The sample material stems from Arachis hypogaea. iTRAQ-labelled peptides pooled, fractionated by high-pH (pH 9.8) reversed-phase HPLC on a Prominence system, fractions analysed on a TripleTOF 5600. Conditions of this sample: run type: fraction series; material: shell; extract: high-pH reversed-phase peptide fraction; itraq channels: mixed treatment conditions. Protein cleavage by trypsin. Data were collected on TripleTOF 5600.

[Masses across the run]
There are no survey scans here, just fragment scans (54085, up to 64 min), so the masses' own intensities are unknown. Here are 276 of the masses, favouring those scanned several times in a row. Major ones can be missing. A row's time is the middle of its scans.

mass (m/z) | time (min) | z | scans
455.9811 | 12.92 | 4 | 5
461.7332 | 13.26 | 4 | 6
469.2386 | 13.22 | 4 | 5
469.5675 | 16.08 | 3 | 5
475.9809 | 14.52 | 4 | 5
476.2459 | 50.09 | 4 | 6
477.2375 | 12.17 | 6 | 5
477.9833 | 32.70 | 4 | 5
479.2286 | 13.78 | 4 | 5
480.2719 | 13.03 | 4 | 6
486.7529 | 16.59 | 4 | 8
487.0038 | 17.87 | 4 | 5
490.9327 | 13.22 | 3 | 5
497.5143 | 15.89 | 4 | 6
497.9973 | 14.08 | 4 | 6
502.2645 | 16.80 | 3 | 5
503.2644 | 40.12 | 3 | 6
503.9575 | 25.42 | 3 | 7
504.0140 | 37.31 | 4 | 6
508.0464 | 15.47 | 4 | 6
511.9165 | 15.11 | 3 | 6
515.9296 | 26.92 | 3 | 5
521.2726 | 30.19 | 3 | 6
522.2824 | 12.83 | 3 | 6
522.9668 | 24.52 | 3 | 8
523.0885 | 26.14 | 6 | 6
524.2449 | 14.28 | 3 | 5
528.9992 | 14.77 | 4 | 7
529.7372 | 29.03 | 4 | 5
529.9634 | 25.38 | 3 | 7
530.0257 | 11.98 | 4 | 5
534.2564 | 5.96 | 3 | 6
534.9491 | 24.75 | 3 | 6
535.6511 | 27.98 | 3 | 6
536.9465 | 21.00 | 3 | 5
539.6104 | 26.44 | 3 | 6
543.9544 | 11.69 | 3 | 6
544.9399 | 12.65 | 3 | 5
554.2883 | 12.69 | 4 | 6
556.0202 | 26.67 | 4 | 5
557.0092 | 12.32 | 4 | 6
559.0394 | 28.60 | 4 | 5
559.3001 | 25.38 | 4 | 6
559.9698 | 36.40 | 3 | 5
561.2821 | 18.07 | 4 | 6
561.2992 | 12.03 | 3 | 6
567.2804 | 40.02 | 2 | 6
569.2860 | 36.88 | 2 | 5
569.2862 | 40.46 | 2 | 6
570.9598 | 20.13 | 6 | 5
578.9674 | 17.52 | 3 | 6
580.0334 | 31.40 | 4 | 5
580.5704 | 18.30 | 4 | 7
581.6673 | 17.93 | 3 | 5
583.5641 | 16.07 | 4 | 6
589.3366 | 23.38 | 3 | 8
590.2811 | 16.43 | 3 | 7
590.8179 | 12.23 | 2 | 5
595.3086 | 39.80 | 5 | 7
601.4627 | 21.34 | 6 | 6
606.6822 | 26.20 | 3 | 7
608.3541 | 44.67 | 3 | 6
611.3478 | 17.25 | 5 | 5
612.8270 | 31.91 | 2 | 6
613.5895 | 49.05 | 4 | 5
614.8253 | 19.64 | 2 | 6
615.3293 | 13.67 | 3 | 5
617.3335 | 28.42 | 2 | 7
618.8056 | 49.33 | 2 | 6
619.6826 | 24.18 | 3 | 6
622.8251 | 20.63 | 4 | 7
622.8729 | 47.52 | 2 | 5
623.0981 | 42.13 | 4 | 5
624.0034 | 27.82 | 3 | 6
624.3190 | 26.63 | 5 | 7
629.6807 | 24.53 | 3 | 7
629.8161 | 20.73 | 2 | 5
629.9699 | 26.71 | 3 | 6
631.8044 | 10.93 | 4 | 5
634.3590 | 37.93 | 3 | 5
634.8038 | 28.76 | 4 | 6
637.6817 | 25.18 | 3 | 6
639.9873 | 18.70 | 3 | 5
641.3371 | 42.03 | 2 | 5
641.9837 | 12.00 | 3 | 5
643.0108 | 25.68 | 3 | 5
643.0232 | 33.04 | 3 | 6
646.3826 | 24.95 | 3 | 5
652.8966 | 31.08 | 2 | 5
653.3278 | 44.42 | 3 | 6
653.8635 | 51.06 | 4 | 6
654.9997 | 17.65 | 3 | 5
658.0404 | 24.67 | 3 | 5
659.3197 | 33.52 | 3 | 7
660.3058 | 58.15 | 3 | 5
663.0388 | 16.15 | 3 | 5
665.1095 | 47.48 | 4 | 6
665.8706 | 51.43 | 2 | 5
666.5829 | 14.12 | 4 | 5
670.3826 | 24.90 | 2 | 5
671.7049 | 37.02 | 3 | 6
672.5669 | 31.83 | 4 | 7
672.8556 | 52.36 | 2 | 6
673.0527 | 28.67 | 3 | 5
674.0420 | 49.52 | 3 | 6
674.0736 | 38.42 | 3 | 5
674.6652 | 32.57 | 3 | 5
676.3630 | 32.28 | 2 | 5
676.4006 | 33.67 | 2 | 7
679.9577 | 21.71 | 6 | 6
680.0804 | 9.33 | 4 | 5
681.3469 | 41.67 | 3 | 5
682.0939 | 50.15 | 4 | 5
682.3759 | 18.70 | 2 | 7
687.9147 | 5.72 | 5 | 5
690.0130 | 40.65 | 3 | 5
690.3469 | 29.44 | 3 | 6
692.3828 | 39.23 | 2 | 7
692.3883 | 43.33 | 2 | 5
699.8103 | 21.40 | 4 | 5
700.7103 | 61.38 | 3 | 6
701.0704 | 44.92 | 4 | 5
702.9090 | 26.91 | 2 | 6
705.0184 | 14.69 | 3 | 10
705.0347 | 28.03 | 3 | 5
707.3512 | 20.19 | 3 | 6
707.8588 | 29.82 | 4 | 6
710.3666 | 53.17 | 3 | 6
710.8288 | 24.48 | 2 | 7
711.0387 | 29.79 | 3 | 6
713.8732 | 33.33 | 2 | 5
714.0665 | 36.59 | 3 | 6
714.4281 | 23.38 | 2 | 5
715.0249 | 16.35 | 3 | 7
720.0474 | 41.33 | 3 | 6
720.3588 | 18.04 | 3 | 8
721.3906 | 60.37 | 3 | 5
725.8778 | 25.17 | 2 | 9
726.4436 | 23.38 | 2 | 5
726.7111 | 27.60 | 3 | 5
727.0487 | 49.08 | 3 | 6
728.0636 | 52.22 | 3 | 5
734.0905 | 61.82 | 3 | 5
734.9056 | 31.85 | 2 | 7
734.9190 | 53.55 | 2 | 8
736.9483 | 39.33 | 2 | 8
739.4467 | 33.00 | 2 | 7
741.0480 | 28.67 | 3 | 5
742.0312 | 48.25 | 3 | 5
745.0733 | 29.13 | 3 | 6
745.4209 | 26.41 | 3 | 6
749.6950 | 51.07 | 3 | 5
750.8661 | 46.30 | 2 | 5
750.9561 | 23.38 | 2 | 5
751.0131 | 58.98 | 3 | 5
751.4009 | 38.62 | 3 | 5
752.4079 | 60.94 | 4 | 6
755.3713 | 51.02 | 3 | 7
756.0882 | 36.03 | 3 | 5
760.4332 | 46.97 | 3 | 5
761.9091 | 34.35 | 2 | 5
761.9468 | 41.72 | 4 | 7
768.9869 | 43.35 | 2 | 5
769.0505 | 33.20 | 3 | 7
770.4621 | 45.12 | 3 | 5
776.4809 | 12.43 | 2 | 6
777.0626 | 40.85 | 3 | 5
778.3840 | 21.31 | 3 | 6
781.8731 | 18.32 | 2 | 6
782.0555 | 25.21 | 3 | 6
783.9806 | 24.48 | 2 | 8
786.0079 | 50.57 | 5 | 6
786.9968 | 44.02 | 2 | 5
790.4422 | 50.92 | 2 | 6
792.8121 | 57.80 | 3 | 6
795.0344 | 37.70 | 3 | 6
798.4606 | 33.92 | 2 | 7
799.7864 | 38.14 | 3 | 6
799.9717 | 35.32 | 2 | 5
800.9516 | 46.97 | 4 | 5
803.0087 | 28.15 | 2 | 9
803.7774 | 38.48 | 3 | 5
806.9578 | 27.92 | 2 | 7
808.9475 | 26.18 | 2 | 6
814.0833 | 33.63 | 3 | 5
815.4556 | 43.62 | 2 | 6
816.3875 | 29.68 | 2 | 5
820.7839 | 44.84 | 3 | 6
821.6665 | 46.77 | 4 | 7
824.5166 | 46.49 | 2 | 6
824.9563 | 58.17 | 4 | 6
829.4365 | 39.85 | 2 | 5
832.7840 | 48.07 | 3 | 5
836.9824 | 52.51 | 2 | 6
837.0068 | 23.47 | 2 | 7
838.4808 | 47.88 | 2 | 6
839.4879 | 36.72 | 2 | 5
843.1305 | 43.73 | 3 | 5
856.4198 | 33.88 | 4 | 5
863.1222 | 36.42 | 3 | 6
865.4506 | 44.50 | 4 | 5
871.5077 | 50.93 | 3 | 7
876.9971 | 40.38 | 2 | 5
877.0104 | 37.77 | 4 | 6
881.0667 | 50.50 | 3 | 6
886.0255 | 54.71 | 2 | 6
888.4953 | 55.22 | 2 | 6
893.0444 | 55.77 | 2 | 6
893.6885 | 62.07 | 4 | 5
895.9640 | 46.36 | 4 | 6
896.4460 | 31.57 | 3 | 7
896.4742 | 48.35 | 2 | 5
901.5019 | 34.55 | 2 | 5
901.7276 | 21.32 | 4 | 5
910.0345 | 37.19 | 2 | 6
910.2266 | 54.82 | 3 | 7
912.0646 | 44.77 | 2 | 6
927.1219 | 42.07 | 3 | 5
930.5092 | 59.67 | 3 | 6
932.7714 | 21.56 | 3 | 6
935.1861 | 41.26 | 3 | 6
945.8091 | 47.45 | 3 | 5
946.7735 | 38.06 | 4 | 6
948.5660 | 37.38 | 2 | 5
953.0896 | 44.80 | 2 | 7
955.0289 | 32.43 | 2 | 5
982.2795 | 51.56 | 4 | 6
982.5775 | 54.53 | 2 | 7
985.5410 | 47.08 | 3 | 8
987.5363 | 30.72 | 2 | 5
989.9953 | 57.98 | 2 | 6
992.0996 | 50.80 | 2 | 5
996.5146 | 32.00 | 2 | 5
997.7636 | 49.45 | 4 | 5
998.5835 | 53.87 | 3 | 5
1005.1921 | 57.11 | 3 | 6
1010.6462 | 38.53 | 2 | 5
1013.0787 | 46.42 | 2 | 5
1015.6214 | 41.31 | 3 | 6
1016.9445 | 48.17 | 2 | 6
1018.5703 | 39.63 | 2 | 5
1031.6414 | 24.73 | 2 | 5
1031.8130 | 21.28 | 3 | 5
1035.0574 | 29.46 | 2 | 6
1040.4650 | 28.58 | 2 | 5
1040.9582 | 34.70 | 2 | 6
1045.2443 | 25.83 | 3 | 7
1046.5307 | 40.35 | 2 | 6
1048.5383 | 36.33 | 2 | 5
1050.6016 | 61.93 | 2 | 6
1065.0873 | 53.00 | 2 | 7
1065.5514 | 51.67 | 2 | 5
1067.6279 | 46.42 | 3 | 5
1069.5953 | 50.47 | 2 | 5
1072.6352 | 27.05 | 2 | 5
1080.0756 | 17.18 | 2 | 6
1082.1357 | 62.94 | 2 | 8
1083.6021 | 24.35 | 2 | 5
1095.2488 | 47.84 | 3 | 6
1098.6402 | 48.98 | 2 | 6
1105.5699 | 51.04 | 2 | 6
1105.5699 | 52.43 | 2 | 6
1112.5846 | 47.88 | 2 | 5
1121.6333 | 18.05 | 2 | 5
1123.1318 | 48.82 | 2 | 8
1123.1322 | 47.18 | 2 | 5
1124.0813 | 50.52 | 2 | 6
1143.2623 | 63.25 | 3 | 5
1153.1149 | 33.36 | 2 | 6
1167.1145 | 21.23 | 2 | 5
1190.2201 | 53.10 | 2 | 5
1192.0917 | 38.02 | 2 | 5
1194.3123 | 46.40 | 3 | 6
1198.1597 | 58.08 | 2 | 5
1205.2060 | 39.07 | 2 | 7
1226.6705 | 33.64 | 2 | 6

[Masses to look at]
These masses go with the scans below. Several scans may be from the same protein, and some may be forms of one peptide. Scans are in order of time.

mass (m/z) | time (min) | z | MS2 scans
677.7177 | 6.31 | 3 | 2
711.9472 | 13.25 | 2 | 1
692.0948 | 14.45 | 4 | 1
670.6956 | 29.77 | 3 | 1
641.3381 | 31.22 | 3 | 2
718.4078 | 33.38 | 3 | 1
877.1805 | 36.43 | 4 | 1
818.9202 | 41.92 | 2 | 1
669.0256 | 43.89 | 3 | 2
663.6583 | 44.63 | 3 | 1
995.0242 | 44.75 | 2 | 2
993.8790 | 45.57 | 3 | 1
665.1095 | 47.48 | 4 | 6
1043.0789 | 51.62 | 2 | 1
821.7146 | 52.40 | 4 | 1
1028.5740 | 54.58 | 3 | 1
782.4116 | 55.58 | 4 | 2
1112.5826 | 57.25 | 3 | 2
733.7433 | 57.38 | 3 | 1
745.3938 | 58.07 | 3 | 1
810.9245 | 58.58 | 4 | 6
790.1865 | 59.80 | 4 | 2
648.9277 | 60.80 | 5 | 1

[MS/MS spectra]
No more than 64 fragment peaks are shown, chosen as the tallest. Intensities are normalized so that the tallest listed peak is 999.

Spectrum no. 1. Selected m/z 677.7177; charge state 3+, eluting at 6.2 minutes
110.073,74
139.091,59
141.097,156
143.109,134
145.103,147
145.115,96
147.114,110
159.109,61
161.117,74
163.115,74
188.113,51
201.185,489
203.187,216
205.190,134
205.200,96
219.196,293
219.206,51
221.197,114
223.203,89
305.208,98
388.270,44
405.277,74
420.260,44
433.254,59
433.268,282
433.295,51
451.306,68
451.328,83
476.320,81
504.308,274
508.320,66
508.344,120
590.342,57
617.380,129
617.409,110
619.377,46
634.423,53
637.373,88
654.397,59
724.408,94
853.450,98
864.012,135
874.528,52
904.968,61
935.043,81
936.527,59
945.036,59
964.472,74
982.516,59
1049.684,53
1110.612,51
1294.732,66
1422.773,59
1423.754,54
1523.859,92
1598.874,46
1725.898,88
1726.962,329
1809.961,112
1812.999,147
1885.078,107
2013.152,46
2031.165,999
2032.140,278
Top hit: [iTRAQ8plex]-QAIK[iTRAQ8plex]EESEGK[iTRAQ8plex] (confidence 99%)
Peak assignments:
* 2031.165 = p
* 433.268 = b1
* 504.308 = b2
* 617.380 = b3
* 508.344 = y2
* 305.208 = tag ion
* 853.450 = y5
* 724.408 = y4
* 1523.859 = b8
* 637.373 = y3
* 476.320 = a2
* 405.277 = a1
* 964.472 = y6-H2O
* 982.516 = y6
* 654.397 = b6++
* 1049.684 = b4
* 619.377 = y3-H2O

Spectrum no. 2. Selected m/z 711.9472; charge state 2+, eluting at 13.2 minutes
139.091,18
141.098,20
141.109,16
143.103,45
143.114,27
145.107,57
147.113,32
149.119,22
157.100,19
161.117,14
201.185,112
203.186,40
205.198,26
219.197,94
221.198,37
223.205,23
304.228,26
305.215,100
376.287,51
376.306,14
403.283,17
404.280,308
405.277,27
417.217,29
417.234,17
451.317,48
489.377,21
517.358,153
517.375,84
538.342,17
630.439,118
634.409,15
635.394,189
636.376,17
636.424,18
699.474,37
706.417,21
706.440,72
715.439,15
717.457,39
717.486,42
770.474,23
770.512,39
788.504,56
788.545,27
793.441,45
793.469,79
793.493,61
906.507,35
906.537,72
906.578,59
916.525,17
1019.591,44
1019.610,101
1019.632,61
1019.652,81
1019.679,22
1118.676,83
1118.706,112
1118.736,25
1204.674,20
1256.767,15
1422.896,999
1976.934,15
Top hit: [iTRAQ8plex]-VIISAPSK[iTRAQ8plex] (confidence 99%)
Peak assignments:
* 1422.896 = p
* 404.280 = b1
* 635.394 = y3
* 517.358 = b2
* 630.439 = b3
* 793.469 = y5
* 706.440 = y4
* 906.537 = y6
* 1019.632 = y7
* 788.504 = b5
* 376.287 = a1
* 451.317 = y1
* 717.486 = b4
* 770.512 = b5-H2O
* 699.474 = b4-H2O
* 489.377 = a2
* 538.342 = y2

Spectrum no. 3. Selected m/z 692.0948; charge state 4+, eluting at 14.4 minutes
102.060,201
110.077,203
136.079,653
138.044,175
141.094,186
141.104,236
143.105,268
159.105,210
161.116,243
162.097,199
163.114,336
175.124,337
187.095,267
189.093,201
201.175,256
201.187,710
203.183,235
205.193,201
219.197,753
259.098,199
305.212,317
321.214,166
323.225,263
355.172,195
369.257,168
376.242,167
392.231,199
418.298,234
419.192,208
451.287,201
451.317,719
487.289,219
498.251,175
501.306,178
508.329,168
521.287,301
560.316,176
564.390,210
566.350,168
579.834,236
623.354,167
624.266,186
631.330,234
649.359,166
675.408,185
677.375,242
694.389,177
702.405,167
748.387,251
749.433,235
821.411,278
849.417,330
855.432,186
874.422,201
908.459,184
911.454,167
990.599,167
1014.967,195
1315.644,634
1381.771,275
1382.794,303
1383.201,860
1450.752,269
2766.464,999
Top hit: [iTRAQ8plex]-K[iTRAQ8plex]YEEYELRGDEEEQIAR (confidence 50%); or [iTRAQ8plex]-AWSNAQSSSSSGC[Carbamidomethyl]RRNHHK[iTRAQ8plex] (confidence 10%); or something unlisted (confidence 40%)
Peak assignments (best match):
* 1383.201 = p++
* 1315.644 = y11
* 305.212 = tag ion
* 1450.752 = b6
* 579.834 = b4++
* 631.330 = b10+++
* 487.289 = y4
* 874.422 = y7
* 1014.967 = y16++
* 369.257 = b1++

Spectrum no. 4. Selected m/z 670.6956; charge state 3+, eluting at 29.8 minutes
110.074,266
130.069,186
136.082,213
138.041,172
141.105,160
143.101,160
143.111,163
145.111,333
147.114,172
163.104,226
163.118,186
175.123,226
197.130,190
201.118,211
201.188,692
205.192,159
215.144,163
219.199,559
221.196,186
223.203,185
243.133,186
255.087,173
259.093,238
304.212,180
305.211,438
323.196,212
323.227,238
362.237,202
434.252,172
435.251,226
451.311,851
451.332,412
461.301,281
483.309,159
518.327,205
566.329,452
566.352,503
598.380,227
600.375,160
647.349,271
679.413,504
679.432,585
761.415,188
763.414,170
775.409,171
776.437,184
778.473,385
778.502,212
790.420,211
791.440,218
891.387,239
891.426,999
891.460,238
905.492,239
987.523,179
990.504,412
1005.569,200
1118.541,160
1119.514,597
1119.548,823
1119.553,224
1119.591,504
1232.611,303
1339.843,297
Top hit: [iTRAQ8plex]-GVGEEDVEIVLDK[iTRAQ8plex] (confidence 99%)
Peak assignments:
* 891.426 = b6
* 451.311 = y1
* 1119.548 = b8
* 679.432 = y3
* 566.352 = y2
* 305.211 = tag ion
* 990.504 = b7
* 1232.611 = b9
* 461.301 = b2
* 778.502 = y4
* 518.327 = b3
* 362.237 = b1
* 1005.569 = p++
* 775.409 = y11++

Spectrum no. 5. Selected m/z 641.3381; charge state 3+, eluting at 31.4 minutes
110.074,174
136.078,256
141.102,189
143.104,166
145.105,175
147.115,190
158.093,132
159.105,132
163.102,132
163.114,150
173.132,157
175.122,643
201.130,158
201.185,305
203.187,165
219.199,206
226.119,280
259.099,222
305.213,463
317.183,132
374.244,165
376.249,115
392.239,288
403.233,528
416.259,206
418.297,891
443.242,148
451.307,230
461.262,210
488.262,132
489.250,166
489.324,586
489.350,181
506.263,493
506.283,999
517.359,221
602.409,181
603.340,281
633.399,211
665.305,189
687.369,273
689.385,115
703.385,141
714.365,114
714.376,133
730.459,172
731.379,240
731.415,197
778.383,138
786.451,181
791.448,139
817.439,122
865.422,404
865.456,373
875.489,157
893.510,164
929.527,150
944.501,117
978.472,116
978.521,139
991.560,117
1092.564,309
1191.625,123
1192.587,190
Top hit: [iTRAQ8plex]-SNPQVNISLFDVER (confidence 99%)
Peak assignments:
* 506.283 = b2
* 175.122 = y1
* 403.233 = y3
* 305.213 = tag ion
* 865.456 = y7
* 1092.564 = y9
* 392.239 = b1
* 603.340 = b3
* 978.521 = y8
* 714.376 = b4-NH3
* 158.093 = y1-NH3
* 1191.625 = y10
* 944.501 = b6

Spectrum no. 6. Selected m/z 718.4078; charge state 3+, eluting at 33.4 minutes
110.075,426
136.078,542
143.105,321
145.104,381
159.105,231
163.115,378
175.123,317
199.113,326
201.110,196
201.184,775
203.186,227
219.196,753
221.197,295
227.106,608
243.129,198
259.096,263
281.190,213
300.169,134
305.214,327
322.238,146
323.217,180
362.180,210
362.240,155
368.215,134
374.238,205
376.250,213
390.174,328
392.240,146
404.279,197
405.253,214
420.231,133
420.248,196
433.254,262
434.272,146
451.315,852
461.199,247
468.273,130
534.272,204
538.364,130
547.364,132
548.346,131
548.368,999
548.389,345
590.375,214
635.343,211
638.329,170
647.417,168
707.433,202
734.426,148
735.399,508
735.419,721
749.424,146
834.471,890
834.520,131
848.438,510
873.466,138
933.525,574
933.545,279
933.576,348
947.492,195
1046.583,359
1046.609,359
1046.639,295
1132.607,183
Top hit: [iTRAQ8plex]-STLEVVLPEYAVPK[iTRAQ8plex] (confidence 99%)
Peak assignments:
* 548.368 = y2
* 834.471 = b5
* 451.315 = y1
* 735.419 = b4
* 136.078 = imm Y
* 1046.639 = b7
* 933.545 = b6
* 461.199 = internal PEYA
* 392.240 = b1

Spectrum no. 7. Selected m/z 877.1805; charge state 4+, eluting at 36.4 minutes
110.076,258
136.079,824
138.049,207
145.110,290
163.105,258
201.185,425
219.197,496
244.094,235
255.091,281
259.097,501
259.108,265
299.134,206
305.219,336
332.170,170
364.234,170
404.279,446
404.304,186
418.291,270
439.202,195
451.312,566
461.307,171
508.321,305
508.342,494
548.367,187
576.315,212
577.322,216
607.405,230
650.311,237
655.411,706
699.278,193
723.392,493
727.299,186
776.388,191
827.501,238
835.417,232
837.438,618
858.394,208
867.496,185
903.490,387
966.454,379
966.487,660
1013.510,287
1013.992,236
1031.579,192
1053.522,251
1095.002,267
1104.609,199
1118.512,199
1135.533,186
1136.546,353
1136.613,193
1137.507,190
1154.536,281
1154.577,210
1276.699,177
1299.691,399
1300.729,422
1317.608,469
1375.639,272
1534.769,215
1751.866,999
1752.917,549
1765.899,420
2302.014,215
Top hit: [iTRAQ8plex]-VGDFNESTYYMEGNTGHPVFETAFGK[iTRAQ8plex] (confidence 99%)
Peak assignments:
* 655.411 = y3
* 966.487 = b6
* 837.438 = b5
* 451.312 = y1
* 508.342 = y2
* 723.392 = b4
* 1317.608 = b9
* 404.279 = b1
* 1765.899 = y14
* 1136.546 = b8-H2O
* 1013.510 = y16++
* 1095.002 = b17-H2O++
* 1053.522 = b7
* 827.501 = y5
* 1154.577 = b8
* 461.307 = b2

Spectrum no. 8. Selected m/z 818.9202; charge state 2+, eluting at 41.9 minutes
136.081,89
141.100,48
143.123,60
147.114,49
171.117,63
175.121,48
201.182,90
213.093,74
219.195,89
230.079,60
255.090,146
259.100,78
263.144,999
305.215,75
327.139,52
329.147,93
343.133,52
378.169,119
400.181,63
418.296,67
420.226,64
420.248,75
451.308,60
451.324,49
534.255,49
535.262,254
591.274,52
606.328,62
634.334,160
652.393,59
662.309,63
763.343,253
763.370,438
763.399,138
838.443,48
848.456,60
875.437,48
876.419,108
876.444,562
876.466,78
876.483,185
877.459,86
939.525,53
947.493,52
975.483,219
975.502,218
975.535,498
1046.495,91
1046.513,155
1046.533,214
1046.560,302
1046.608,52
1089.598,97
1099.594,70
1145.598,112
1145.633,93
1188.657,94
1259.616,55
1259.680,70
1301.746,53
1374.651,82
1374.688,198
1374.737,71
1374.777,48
Top hit: [iTRAQ8plex]-DDVELVAVNDPF (confidence 99%)
Peak assignments:
* 263.144 = y2
* 975.535 = b6
* 763.370 = b4
* 1046.560 = b7
* 535.262 = b2
* 1374.688 = b10
* 634.334 = b3
* 378.169 = y3
* 1145.633 = b8
* 329.147 = internal VND
* 876.466 = b5
* 305.215 = tag ion
* 1259.680 = b9
* 400.181 = internal AVND
* 662.309 = y6
* 591.274 = y5

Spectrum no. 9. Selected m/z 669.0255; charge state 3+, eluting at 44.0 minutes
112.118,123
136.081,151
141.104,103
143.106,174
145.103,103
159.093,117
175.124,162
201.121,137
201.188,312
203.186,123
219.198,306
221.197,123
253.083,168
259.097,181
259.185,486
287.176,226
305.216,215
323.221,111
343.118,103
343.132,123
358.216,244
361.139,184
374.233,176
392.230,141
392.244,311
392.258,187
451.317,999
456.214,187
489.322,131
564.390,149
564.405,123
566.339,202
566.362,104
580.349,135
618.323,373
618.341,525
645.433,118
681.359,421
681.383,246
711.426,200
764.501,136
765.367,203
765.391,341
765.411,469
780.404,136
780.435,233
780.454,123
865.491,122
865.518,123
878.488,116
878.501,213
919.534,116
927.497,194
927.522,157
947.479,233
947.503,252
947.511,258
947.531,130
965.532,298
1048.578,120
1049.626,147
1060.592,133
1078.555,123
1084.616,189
Top hit: [iTRAQ8plex]-SPEFISLFVDDK[iTRAQ8plex] (confidence 99%)
Peak assignments:
* 451.317 = y1
* 618.341 = b3
* 765.411 = b4
* 392.244 = b1
* 965.532 = b6
* 947.511 = b6-H2O
* 681.383 = y3
* 780.435 = y4
* 566.339 = y2
* 927.497 = y5
* 1060.592 = b7-H2O
* 878.488 = b5

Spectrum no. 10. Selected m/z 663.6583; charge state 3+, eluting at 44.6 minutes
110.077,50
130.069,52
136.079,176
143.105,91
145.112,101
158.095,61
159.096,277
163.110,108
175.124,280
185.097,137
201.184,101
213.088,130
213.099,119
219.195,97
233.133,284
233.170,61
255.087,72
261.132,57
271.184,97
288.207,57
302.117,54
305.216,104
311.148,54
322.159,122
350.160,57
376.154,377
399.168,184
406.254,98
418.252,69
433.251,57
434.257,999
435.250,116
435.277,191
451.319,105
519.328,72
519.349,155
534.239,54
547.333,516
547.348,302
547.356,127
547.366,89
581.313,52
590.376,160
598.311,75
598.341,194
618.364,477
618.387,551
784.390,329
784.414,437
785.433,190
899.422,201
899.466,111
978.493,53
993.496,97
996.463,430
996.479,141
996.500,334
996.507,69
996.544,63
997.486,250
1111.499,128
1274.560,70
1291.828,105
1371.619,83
Top hit: [iTRAQ8plex]-ELAPYDPDWYFIR (confidence 99%)
Peak assignments:
* 434.257 = b1
* 618.387 = b3
* 547.333 = b2
* 784.414 = y5
* 376.154 = internal PYD
* 996.500 = y7
* 598.341 = y4
* 435.277 = y3
* 399.168 = internal PDW
* 590.376 = a3
* 519.349 = a2
* 1111.499 = y8
* 305.216 = tag ion
* 406.254 = a1
* 1371.619 = y10
* 1274.560 = y9
* 418.252 = y3-NH3
* 158.095 = y1-NH3
* 288.207 = y2
* 978.493 = y7-H2O
* 581.313 = y4-NH3

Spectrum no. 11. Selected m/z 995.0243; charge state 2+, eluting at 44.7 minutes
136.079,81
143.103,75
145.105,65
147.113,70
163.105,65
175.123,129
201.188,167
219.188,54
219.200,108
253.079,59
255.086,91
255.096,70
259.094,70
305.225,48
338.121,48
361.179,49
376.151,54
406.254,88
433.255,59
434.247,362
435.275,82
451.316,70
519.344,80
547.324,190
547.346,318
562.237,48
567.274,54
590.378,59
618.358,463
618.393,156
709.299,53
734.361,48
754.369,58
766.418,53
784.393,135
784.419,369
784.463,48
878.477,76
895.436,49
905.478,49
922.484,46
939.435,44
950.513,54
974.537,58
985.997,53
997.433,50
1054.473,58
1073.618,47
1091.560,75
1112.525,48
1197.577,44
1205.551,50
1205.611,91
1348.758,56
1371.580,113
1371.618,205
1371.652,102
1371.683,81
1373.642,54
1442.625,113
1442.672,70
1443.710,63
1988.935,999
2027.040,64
The same neutral mass as scan 10, at another charge and at about the same time. Recurring here: that scan's b1, b2, y3 and y5.
Top hit: [iTRAQ8plex]-ELAPYDPDWYFIR (confidence 99%)
Peak assignments:
* 784.419 = y5
* 434.247 = b1
* 547.346 = b2
* 175.123 = y1
* 1371.652 = y10
* 1205.611 = b8
* 406.254 = a1
* 435.275 = y3
* 136.079 = imm Y
* 519.344 = a2
* 878.477 = b5
* 1442.672 = y11
* 590.378 = a3
* 376.151 = internal PYD
* 1373.642 = b9-H2O
* 985.997 = p-H2O++
* 709.299 = internal PDWYF
* 562.237 = internal PDWY

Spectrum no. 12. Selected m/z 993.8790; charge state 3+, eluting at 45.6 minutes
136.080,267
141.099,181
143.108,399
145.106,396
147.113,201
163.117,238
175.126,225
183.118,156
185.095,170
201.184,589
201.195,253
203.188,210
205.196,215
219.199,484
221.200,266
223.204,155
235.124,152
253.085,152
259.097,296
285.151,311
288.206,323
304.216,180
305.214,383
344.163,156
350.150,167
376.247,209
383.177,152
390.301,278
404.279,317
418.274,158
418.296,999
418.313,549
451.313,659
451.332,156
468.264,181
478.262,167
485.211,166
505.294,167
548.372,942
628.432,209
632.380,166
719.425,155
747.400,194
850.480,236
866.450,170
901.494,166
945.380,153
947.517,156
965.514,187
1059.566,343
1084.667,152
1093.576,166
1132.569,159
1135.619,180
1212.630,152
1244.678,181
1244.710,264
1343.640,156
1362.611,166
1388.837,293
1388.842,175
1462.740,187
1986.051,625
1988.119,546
Top hit: [iTRAQ8plex]-LPLSADGSNSDVVTALDGLGMNPK[iTRAQ8plex] (confidence 90%)
Peak assignments:
* 418.296 = b1
* 548.372 = y2
* 451.313 = y1
* 305.214 = tag ion
* 390.301 = a1
* 850.480 = y5
* 628.432 = b3
* 1135.619 = y8

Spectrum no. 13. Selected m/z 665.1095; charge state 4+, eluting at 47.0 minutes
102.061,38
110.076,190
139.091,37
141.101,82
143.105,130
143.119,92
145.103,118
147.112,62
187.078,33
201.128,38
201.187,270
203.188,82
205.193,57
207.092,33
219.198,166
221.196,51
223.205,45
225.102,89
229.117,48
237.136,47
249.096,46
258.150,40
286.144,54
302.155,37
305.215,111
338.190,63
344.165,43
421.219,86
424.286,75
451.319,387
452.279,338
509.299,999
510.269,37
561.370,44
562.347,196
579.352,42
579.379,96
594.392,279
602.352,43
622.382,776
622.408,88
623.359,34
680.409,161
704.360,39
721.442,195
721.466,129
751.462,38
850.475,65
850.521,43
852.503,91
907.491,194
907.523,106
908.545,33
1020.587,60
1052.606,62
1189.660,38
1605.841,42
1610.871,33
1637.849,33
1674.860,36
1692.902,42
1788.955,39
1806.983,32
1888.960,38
Top hit: [iTRAQ8plex]-FGIVEGLM[Oxidation]TTVHSITATQK[iTRAQ8plex] (confidence 99%)
Peak assignments:
* 509.299 = b2
* 622.382 = b3
* 451.319 = y1
* 452.279 = b1
* 594.392 = a3
* 562.347 = y2-NH3
* 680.409 = y3
* 721.466 = b4
* 907.523 = b6
* 579.379 = y2
* 852.503 = y5
* 424.286 = a1
* 1052.606 = y7
* 1020.587 = b7
* 229.117 = internal VE
* 1605.841 = b12
* 1692.902 = b13
* 1189.660 = y8
* 751.462 = y4
* 1674.860 = b13-H2O
* 1637.849 = y12

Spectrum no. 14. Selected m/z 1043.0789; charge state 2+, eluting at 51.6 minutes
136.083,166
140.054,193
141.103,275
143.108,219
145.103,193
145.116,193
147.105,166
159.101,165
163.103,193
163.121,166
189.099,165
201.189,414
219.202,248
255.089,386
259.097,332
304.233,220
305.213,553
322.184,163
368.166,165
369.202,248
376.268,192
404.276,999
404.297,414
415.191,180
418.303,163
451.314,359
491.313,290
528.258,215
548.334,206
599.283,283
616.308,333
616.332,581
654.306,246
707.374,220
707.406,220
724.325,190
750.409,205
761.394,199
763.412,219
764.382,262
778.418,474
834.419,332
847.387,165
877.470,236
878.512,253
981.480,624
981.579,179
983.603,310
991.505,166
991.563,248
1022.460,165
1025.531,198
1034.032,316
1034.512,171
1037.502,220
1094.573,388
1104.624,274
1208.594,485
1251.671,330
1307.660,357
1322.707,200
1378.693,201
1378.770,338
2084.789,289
Top hit: [iTRAQ8plex]-VSSEAVNIFAFPASWR (confidence 99%)
Peak assignments:
* 404.276 = b1
* 981.480 = y8
* 616.332 = y5
* 1208.594 = y10
* 778.418 = b5
* 1094.573 = y9
* 1307.660 = y11
* 834.419 = y7
* 1251.671 = b9
* 1034.032 = p-H2O++
* 491.313 = b2
* 599.283 = y5-NH3
* 1104.624 = b8
* 877.470 = b6
* 707.374 = b4
* 1378.693 = y12
* 1322.707 = b10

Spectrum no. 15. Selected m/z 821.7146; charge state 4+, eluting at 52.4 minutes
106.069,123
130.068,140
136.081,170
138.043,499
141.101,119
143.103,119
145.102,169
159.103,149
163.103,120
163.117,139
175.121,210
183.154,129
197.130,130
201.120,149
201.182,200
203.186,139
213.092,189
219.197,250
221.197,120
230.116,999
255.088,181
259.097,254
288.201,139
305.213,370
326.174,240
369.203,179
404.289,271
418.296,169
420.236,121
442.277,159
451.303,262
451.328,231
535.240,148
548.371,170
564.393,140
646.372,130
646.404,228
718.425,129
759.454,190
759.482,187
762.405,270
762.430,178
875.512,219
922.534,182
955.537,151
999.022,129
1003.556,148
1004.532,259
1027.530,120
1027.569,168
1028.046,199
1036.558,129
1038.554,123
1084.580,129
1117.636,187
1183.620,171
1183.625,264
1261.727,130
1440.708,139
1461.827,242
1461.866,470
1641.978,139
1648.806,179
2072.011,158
Top hit: [iTRAQ8plex]-VTDAAIELLGSLGYDPNYGARPVK[iTRAQ8plex]R (confidence 85%); or something unlisted (confidence 15%)
Peak assignments:
* 1461.866 = y10
* 305.213 = tag ion
* 404.289 = b1
* 875.512 = b6
* 175.121 = y1
* 1117.636 = b8
* 762.430 = b5
* 1027.569 = y16++
* 955.537 = y14++
* 1261.727 = y20++

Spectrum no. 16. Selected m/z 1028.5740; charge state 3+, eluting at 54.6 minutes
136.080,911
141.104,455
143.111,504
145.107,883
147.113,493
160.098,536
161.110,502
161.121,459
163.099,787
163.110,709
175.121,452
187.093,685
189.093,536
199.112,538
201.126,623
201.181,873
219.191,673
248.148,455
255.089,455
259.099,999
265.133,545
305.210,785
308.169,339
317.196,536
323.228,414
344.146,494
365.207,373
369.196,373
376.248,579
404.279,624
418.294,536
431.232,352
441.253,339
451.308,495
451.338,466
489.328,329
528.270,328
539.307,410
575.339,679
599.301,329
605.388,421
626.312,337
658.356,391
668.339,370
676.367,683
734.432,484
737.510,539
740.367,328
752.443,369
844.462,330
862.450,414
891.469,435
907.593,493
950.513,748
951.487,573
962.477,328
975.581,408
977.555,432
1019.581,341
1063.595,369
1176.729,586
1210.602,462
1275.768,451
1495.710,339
Top hit: [iTRAQ8plex]-K[iTRAQ8plex]VAPGDVVELSGIFLPIPYTGFR (confidence 85%); or something unlisted (confidence 15%)
Peak assignments:
* 305.210 = tag ion
* 950.513 = y8
* 1176.729 = b6
* 737.510 = b1
* 175.121 = y1
* 1275.768 = b7
* 752.443 = b9++
* 1063.595 = y9
* 740.367 = y6

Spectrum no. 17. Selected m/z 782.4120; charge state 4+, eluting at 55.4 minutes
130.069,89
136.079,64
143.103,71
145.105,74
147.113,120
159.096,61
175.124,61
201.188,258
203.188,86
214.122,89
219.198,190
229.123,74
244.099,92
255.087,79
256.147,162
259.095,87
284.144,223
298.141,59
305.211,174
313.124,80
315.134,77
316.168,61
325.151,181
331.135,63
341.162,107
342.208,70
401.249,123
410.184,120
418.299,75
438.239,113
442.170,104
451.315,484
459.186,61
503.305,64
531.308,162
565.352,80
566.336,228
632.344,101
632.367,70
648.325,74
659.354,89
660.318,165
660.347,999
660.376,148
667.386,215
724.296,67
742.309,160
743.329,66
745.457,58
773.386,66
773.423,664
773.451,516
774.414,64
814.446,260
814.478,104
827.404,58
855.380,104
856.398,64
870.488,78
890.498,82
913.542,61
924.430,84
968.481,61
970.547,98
Top hit: [iTRAQ8plex]-PEEIPWGSAGADIIVESTGVFTDK[iTRAQ8plex] (confidence 90%)
Peak assignments:
* 660.347 = b3
* 773.423 = b4
* 451.315 = y1
* 814.446 = y4
* 566.336 = y2
* 667.386 = y3
* 305.211 = tag ion
* 531.308 = b2
* 970.547 = y6
* 870.488 = b5
* 632.367 = a3
* 503.305 = a2
* 331.135 = internal WGS
* 913.542 = y5

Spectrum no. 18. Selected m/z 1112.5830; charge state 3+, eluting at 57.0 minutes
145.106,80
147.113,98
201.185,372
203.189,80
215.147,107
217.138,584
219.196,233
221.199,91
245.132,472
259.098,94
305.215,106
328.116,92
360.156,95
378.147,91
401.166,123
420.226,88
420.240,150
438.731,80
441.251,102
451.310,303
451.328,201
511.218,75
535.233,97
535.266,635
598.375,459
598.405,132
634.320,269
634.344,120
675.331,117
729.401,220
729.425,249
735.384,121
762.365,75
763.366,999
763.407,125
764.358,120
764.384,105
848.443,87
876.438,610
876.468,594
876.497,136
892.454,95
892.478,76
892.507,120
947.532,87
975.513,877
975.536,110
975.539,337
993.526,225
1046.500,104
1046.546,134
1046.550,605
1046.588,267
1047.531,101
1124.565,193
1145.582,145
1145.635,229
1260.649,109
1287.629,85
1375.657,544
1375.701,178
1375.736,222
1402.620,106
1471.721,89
Compared with scan 8, this peptide measures about 1698.90 Da heavier. Recurring here: that scan's b2, b3, b4, b5, b6, b7 and b8.
Top hit: [iTRAQ8plex]-DDVELVAVNDPFITTDYMTYMFK[iTRAQ8plex] (confidence 99%)
Peak assignments:
* 763.366 = b4
* 535.266 = b2
* 1046.550 = b7
* 876.468 = b5
* 598.375 = y2
* 451.310 = y1
* 729.425 = y3
* 1145.635 = b8
* 993.526 = y5
* 1124.565 = y6
* 420.240 = b1
* 634.344 = b3
* 675.331 = internal PFITTD
* 975.536 = b6
* 1471.721 = b11
* 947.532 = a6
* 1287.629 = y7
* 892.478 = y4

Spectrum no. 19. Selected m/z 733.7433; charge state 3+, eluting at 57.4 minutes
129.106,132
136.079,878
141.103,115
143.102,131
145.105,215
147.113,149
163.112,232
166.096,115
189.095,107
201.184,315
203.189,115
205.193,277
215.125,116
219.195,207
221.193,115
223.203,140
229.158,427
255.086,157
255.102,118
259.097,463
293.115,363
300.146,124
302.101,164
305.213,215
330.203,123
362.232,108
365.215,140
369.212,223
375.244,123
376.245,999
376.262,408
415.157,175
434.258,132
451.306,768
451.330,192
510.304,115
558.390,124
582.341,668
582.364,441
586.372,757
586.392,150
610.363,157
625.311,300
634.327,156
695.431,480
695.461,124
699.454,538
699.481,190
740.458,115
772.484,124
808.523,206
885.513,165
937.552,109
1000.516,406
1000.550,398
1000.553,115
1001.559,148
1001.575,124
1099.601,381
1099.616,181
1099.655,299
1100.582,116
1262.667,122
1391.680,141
Top hit: [iTRAQ8plex]-APLIADDVYEIIMK[iTRAQ8plex] (confidence 99%)
Peak assignments:
* 376.245 = b1
* 451.306 = y1
* 695.431 = y3
* 582.364 = y2
* 305.213 = tag ion
* 808.523 = y4
* 699.481 = b4
* 1099.616 = b8
* 885.513 = b6
* 586.392 = b3
* 558.390 = a3
* 1262.667 = b9
* 1000.553 = b7
* 937.552 = y5

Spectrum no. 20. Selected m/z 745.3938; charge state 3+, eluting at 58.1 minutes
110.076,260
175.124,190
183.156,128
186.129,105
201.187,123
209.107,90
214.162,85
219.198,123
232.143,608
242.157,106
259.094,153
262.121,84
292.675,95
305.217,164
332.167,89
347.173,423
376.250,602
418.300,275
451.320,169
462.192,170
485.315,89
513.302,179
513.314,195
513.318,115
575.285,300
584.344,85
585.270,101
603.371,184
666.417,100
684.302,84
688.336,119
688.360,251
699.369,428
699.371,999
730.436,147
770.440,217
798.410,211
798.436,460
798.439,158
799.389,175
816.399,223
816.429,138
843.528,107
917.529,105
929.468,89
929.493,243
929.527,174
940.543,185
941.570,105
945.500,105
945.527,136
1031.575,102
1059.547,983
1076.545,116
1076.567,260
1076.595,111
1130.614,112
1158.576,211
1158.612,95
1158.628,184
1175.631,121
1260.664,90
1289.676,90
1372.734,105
Top hit: [iTRAQ8plex]-AHADVFNVFLQILDDGR (confidence 99%)
Peak assignments:
* 699.371 = b4
* 1059.547 = b7
* 232.143 = y2
* 376.250 = b1
* 347.173 = y3
* 575.285 = y5
* 1076.567 = y9
* 688.360 = y6
* 929.493 = y8
* 770.440 = a5
* 798.410 = y7-H2O
* 513.314 = b2
* 1158.628 = b8
* 799.389 = y7-NH3
* 462.192 = y4
* 798.439 = b5
* 816.429 = y7
* 1175.631 = y10
* 945.500 = b6
* 292.675 = b3++
* 1158.612 = y10-NH3
* 1289.676 = y11
* 485.315 = a2
* 584.344 = b3

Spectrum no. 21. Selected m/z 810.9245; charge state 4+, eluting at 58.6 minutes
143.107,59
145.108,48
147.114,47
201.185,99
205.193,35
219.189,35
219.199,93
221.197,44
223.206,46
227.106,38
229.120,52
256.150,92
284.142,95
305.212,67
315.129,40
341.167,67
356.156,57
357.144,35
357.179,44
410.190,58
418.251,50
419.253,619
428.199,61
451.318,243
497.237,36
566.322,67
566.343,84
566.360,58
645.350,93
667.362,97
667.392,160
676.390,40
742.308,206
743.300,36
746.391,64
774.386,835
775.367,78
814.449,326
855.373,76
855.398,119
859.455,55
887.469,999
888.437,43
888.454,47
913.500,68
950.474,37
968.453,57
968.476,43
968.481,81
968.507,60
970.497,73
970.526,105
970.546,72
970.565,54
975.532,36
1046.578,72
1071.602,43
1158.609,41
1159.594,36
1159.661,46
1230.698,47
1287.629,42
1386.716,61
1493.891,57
Compared with scan 17, the neutral mass is about 114.05 Da heavier. Shared peaks include that scan's y1, y2, y3, y4 and y6. Shifted by that mass: that scan's b2 to 645.350 (b3 here), b3 to 774.386 (b4 here), b4 to 887.469 (b5 here).
Top hit: [iTRAQ8plex]-NPEEIPWGSAGADIIVESTGVFTDK[iTRAQ8plex] (confidence 99%)
Peak assignments:
* 887.469 = b5
* 774.386 = b4
* 419.253 = b1
* 814.449 = y4
* 451.318 = y1
* 667.392 = y3
* 645.350 = b3
* 566.343 = y2
* 970.546 = y6
* 305.212 = tag ion
* 746.391 = a4
* 1386.716 = y10
* 1071.602 = y7
* 1158.609 = y8
* 315.129 = internal AGAD

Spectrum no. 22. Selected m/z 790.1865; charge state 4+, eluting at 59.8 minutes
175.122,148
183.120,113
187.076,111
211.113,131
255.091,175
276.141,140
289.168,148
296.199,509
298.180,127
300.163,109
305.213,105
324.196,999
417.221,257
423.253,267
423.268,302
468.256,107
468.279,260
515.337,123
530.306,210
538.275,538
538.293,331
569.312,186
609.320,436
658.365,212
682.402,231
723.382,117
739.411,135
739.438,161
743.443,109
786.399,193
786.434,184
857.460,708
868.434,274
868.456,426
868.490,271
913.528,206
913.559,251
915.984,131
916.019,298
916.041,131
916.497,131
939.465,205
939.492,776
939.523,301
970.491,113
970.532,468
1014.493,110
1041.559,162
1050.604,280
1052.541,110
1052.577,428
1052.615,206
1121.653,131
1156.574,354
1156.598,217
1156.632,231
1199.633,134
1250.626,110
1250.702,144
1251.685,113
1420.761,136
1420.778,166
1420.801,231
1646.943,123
Top hit: [iTRAQ8plex]-YTIGEALFQPSLLGLEAHGIVEQLVR (confidence 99%)
Peak assignments:
* 1052.577 = b7
* 868.456 = b5
* 939.523 = b6
* 916.019 = y17++
* 1050.604 = y9
* 468.279 = b1
* 913.559 = y8
* 1420.801 = y13
* 682.402 = b3
* 739.438 = b4
* 175.122 = y1
* 1250.702 = y11
* 1199.633 = b20-NH3++
* 1121.653 = y10
* 298.180 = internal PSL
* 1646.943 = y15
* 515.337 = y4
* 743.443 = y6
* 305.213 = tag ion

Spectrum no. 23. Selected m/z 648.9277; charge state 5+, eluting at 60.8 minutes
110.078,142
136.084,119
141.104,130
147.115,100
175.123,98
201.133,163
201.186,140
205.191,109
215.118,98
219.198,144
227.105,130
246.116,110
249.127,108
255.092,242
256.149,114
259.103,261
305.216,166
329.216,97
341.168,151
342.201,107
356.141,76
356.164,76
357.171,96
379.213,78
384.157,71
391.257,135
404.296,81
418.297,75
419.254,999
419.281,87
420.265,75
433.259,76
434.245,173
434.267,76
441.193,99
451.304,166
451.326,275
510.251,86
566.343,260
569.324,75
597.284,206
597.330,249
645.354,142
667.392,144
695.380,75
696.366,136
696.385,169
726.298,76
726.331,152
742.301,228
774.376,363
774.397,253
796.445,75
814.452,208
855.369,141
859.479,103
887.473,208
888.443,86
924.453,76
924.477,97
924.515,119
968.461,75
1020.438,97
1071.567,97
The same neutral mass as scan 21, in a different charge state, but 2 min later. The peaks in common include scan 21's b1, b3, b4, b5, y1, y2, y3 and y4.
Top hit: [iTRAQ8plex]-NPEEIPWGSAGADIIVESTGVFTDK[iTRAQ8plex] (confidence 90%)
Peak assignments:
* 419.254 = b1
* 451.326 = y1
* 566.343 = y2
* 774.397 = b4
* 814.452 = y4
* 887.473 = b5
* 667.392 = y3
* 645.354 = b3
* 391.257 = a1
* 342.201 = internal DII
* 859.479 = a5
* 796.445 = y4-H2O

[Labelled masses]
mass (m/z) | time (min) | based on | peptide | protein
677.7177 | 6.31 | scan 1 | [iTRAQ8plex]-QAIK[iTRAQ8plex]EESEGK[iTRAQ8plex] | Glyceraldehyde-3-phosphate dehydrogenase (A0A445DWQ9)
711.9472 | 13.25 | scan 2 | [iTRAQ8plex]-VIISAPSK[iTRAQ8plex] | Glyceraldehyde-3-phosphate dehydrogenase (A0A445DWQ9)
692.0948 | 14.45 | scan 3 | [iTRAQ8plex]-K[iTRAQ8plex]YEEYELRGDEEEQIAR (only a guess) | DNA replication licensing factor MCM7 (A0A445CMT0), if the peptide is right
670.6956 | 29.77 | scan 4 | [iTRAQ8plex]-GVGEEDVEIVLDK[iTRAQ8plex] | Cullin family profile domain-containing protein (A0A445B345)
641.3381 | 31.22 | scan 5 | [iTRAQ8plex]-SNPQVNISLFDVER | Actin-related protein 7 (A0A445E1N6)
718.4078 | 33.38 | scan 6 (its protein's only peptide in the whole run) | [iTRAQ8plex]-STLEVVLPEYAVPK[iTRAQ8plex] | K Homology domain-containing protein (A0A445BSJ2) (rests on one peptide)
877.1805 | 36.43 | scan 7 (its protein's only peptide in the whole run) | [iTRAQ8plex]-VGDFNESTYYMEGNTGHPVFETAFGK[iTRAQ8plex] | Beta-ureidopropionase (A0A445DRU5) (rests on one peptide)
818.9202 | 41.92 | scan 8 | [iTRAQ8plex]-DDVELVAVNDPF | Glyceraldehyde-3-phosphate dehydrogenase (A0A445DWQ9)
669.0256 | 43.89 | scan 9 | [iTRAQ8plex]-SPEFISLFVDDK[iTRAQ8plex] | Cullin family profile domain-containing protein (A0A445B345)
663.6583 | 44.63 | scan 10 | [iTRAQ8plex]-ELAPYDPDWYFIR | 40S ribosomal protein (A0A445DBF3)
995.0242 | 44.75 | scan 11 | [iTRAQ8plex]-ELAPYDPDWYFIR | 40S ribosomal protein (A0A445DBF3)
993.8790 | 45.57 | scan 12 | [iTRAQ8plex]-LPLSADGSNSDVVTALDGLGMNPK[iTRAQ8plex] | Uncharacterized protein (A0A445D0F0)
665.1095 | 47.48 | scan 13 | [iTRAQ8plex]-FGIVEGLM[Oxidation]TTVHSITATQK[iTRAQ8plex] | Glyceraldehyde-3-phosphate dehydrogenase (A0A445DWQ9)
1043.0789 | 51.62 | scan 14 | [iTRAQ8plex]-VSSEAVNIFAFPASWR | Uncharacterized protein (A0A445D0F0)
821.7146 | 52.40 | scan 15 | [iTRAQ8plex]-VTDAAIELLGSLGYDPNYGARPVK[iTRAQ8plex]R | Clp R domain-containing protein (A0A445DBG1)
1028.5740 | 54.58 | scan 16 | [iTRAQ8plex]-K[iTRAQ8plex]VAPGDVVELSGIFLPIPYTGFR | DNA replication licensing factor MCM7 (A0A445CMT0)
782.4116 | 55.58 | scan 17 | [iTRAQ8plex]-PEEIPWGSAGADIIVESTGVFTDK[iTRAQ8plex] | Glyceraldehyde-3-phosphate dehydrogenase (A0A445DWQ9)
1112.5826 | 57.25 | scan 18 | [iTRAQ8plex]-DDVELVAVNDPFITTDYMTYMFK[iTRAQ8plex] | Glyceraldehyde-3-phosphate dehydrogenase (A0A445DWQ9)
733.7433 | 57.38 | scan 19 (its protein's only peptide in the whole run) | [iTRAQ8plex]-APLIADDVYEIIMK[iTRAQ8plex] | Ribonucleoside-diphosphate reductase (A0A444ZXS7) (rests on one peptide)
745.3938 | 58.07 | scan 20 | [iTRAQ8plex]-AHADVFNVFLQILDDGR | Clp R domain-containing protein (A0A445DBG1)
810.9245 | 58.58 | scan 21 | [iTRAQ8plex]-NPEEIPWGSAGADIIVESTGVFTDK[iTRAQ8plex] | Glyceraldehyde-3-phosphate dehydrogenase (A0A445DWQ9)
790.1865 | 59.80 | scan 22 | [iTRAQ8plex]-YTIGEALFQPSLLGLEAHGIVEQLVR | Actin-related protein 7 (A0A445E1N6)
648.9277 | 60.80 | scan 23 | [iTRAQ8plex]-NPEEIPWGSAGADIIVESTGVFTDK[iTRAQ8plex] | Glyceraldehyde-3-phosphate dehydrogenase (A0A445DWQ9)

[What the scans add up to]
- Scans 1, 2, 8, 13, 17, 18, 21 and 23: 7 peptides of Glyceraldehyde-3-phosphate dehydrogenase (Ahy_A03g014022, A0A445DWQ9). These scans cover residues 26-48, 83-107, 121-128, 170-188 and 262-271 of its 336 residues.
- Scans 4 and 9: 2 peptides of Cullin family profile domain-containing protein (Ahy_A10g047690, A0A445B345). These scans cover residues 405-416 and 423-435 of its 762 residues.
- Scans 5 and 22: 2 peptides of Actin-related protein 7 (Ahy_A03g015947, A0A445E1N6). These scans cover residues 183-196 and 237-262 of its 362 residues.
- Scans 12 and 14: 2 peptides of Uncharacterized protein (Ahy_A05g022360, A0A445D0F0). These scans cover residues 42-57 and 364-387 of its 622 residues.
- Scans 15 and 20: 2 peptides of Clp R domain-containing protein (Ahy_A04g017565, A0A445DBG1). These scans cover residues 769-785 and 887-911 of its 980 residues.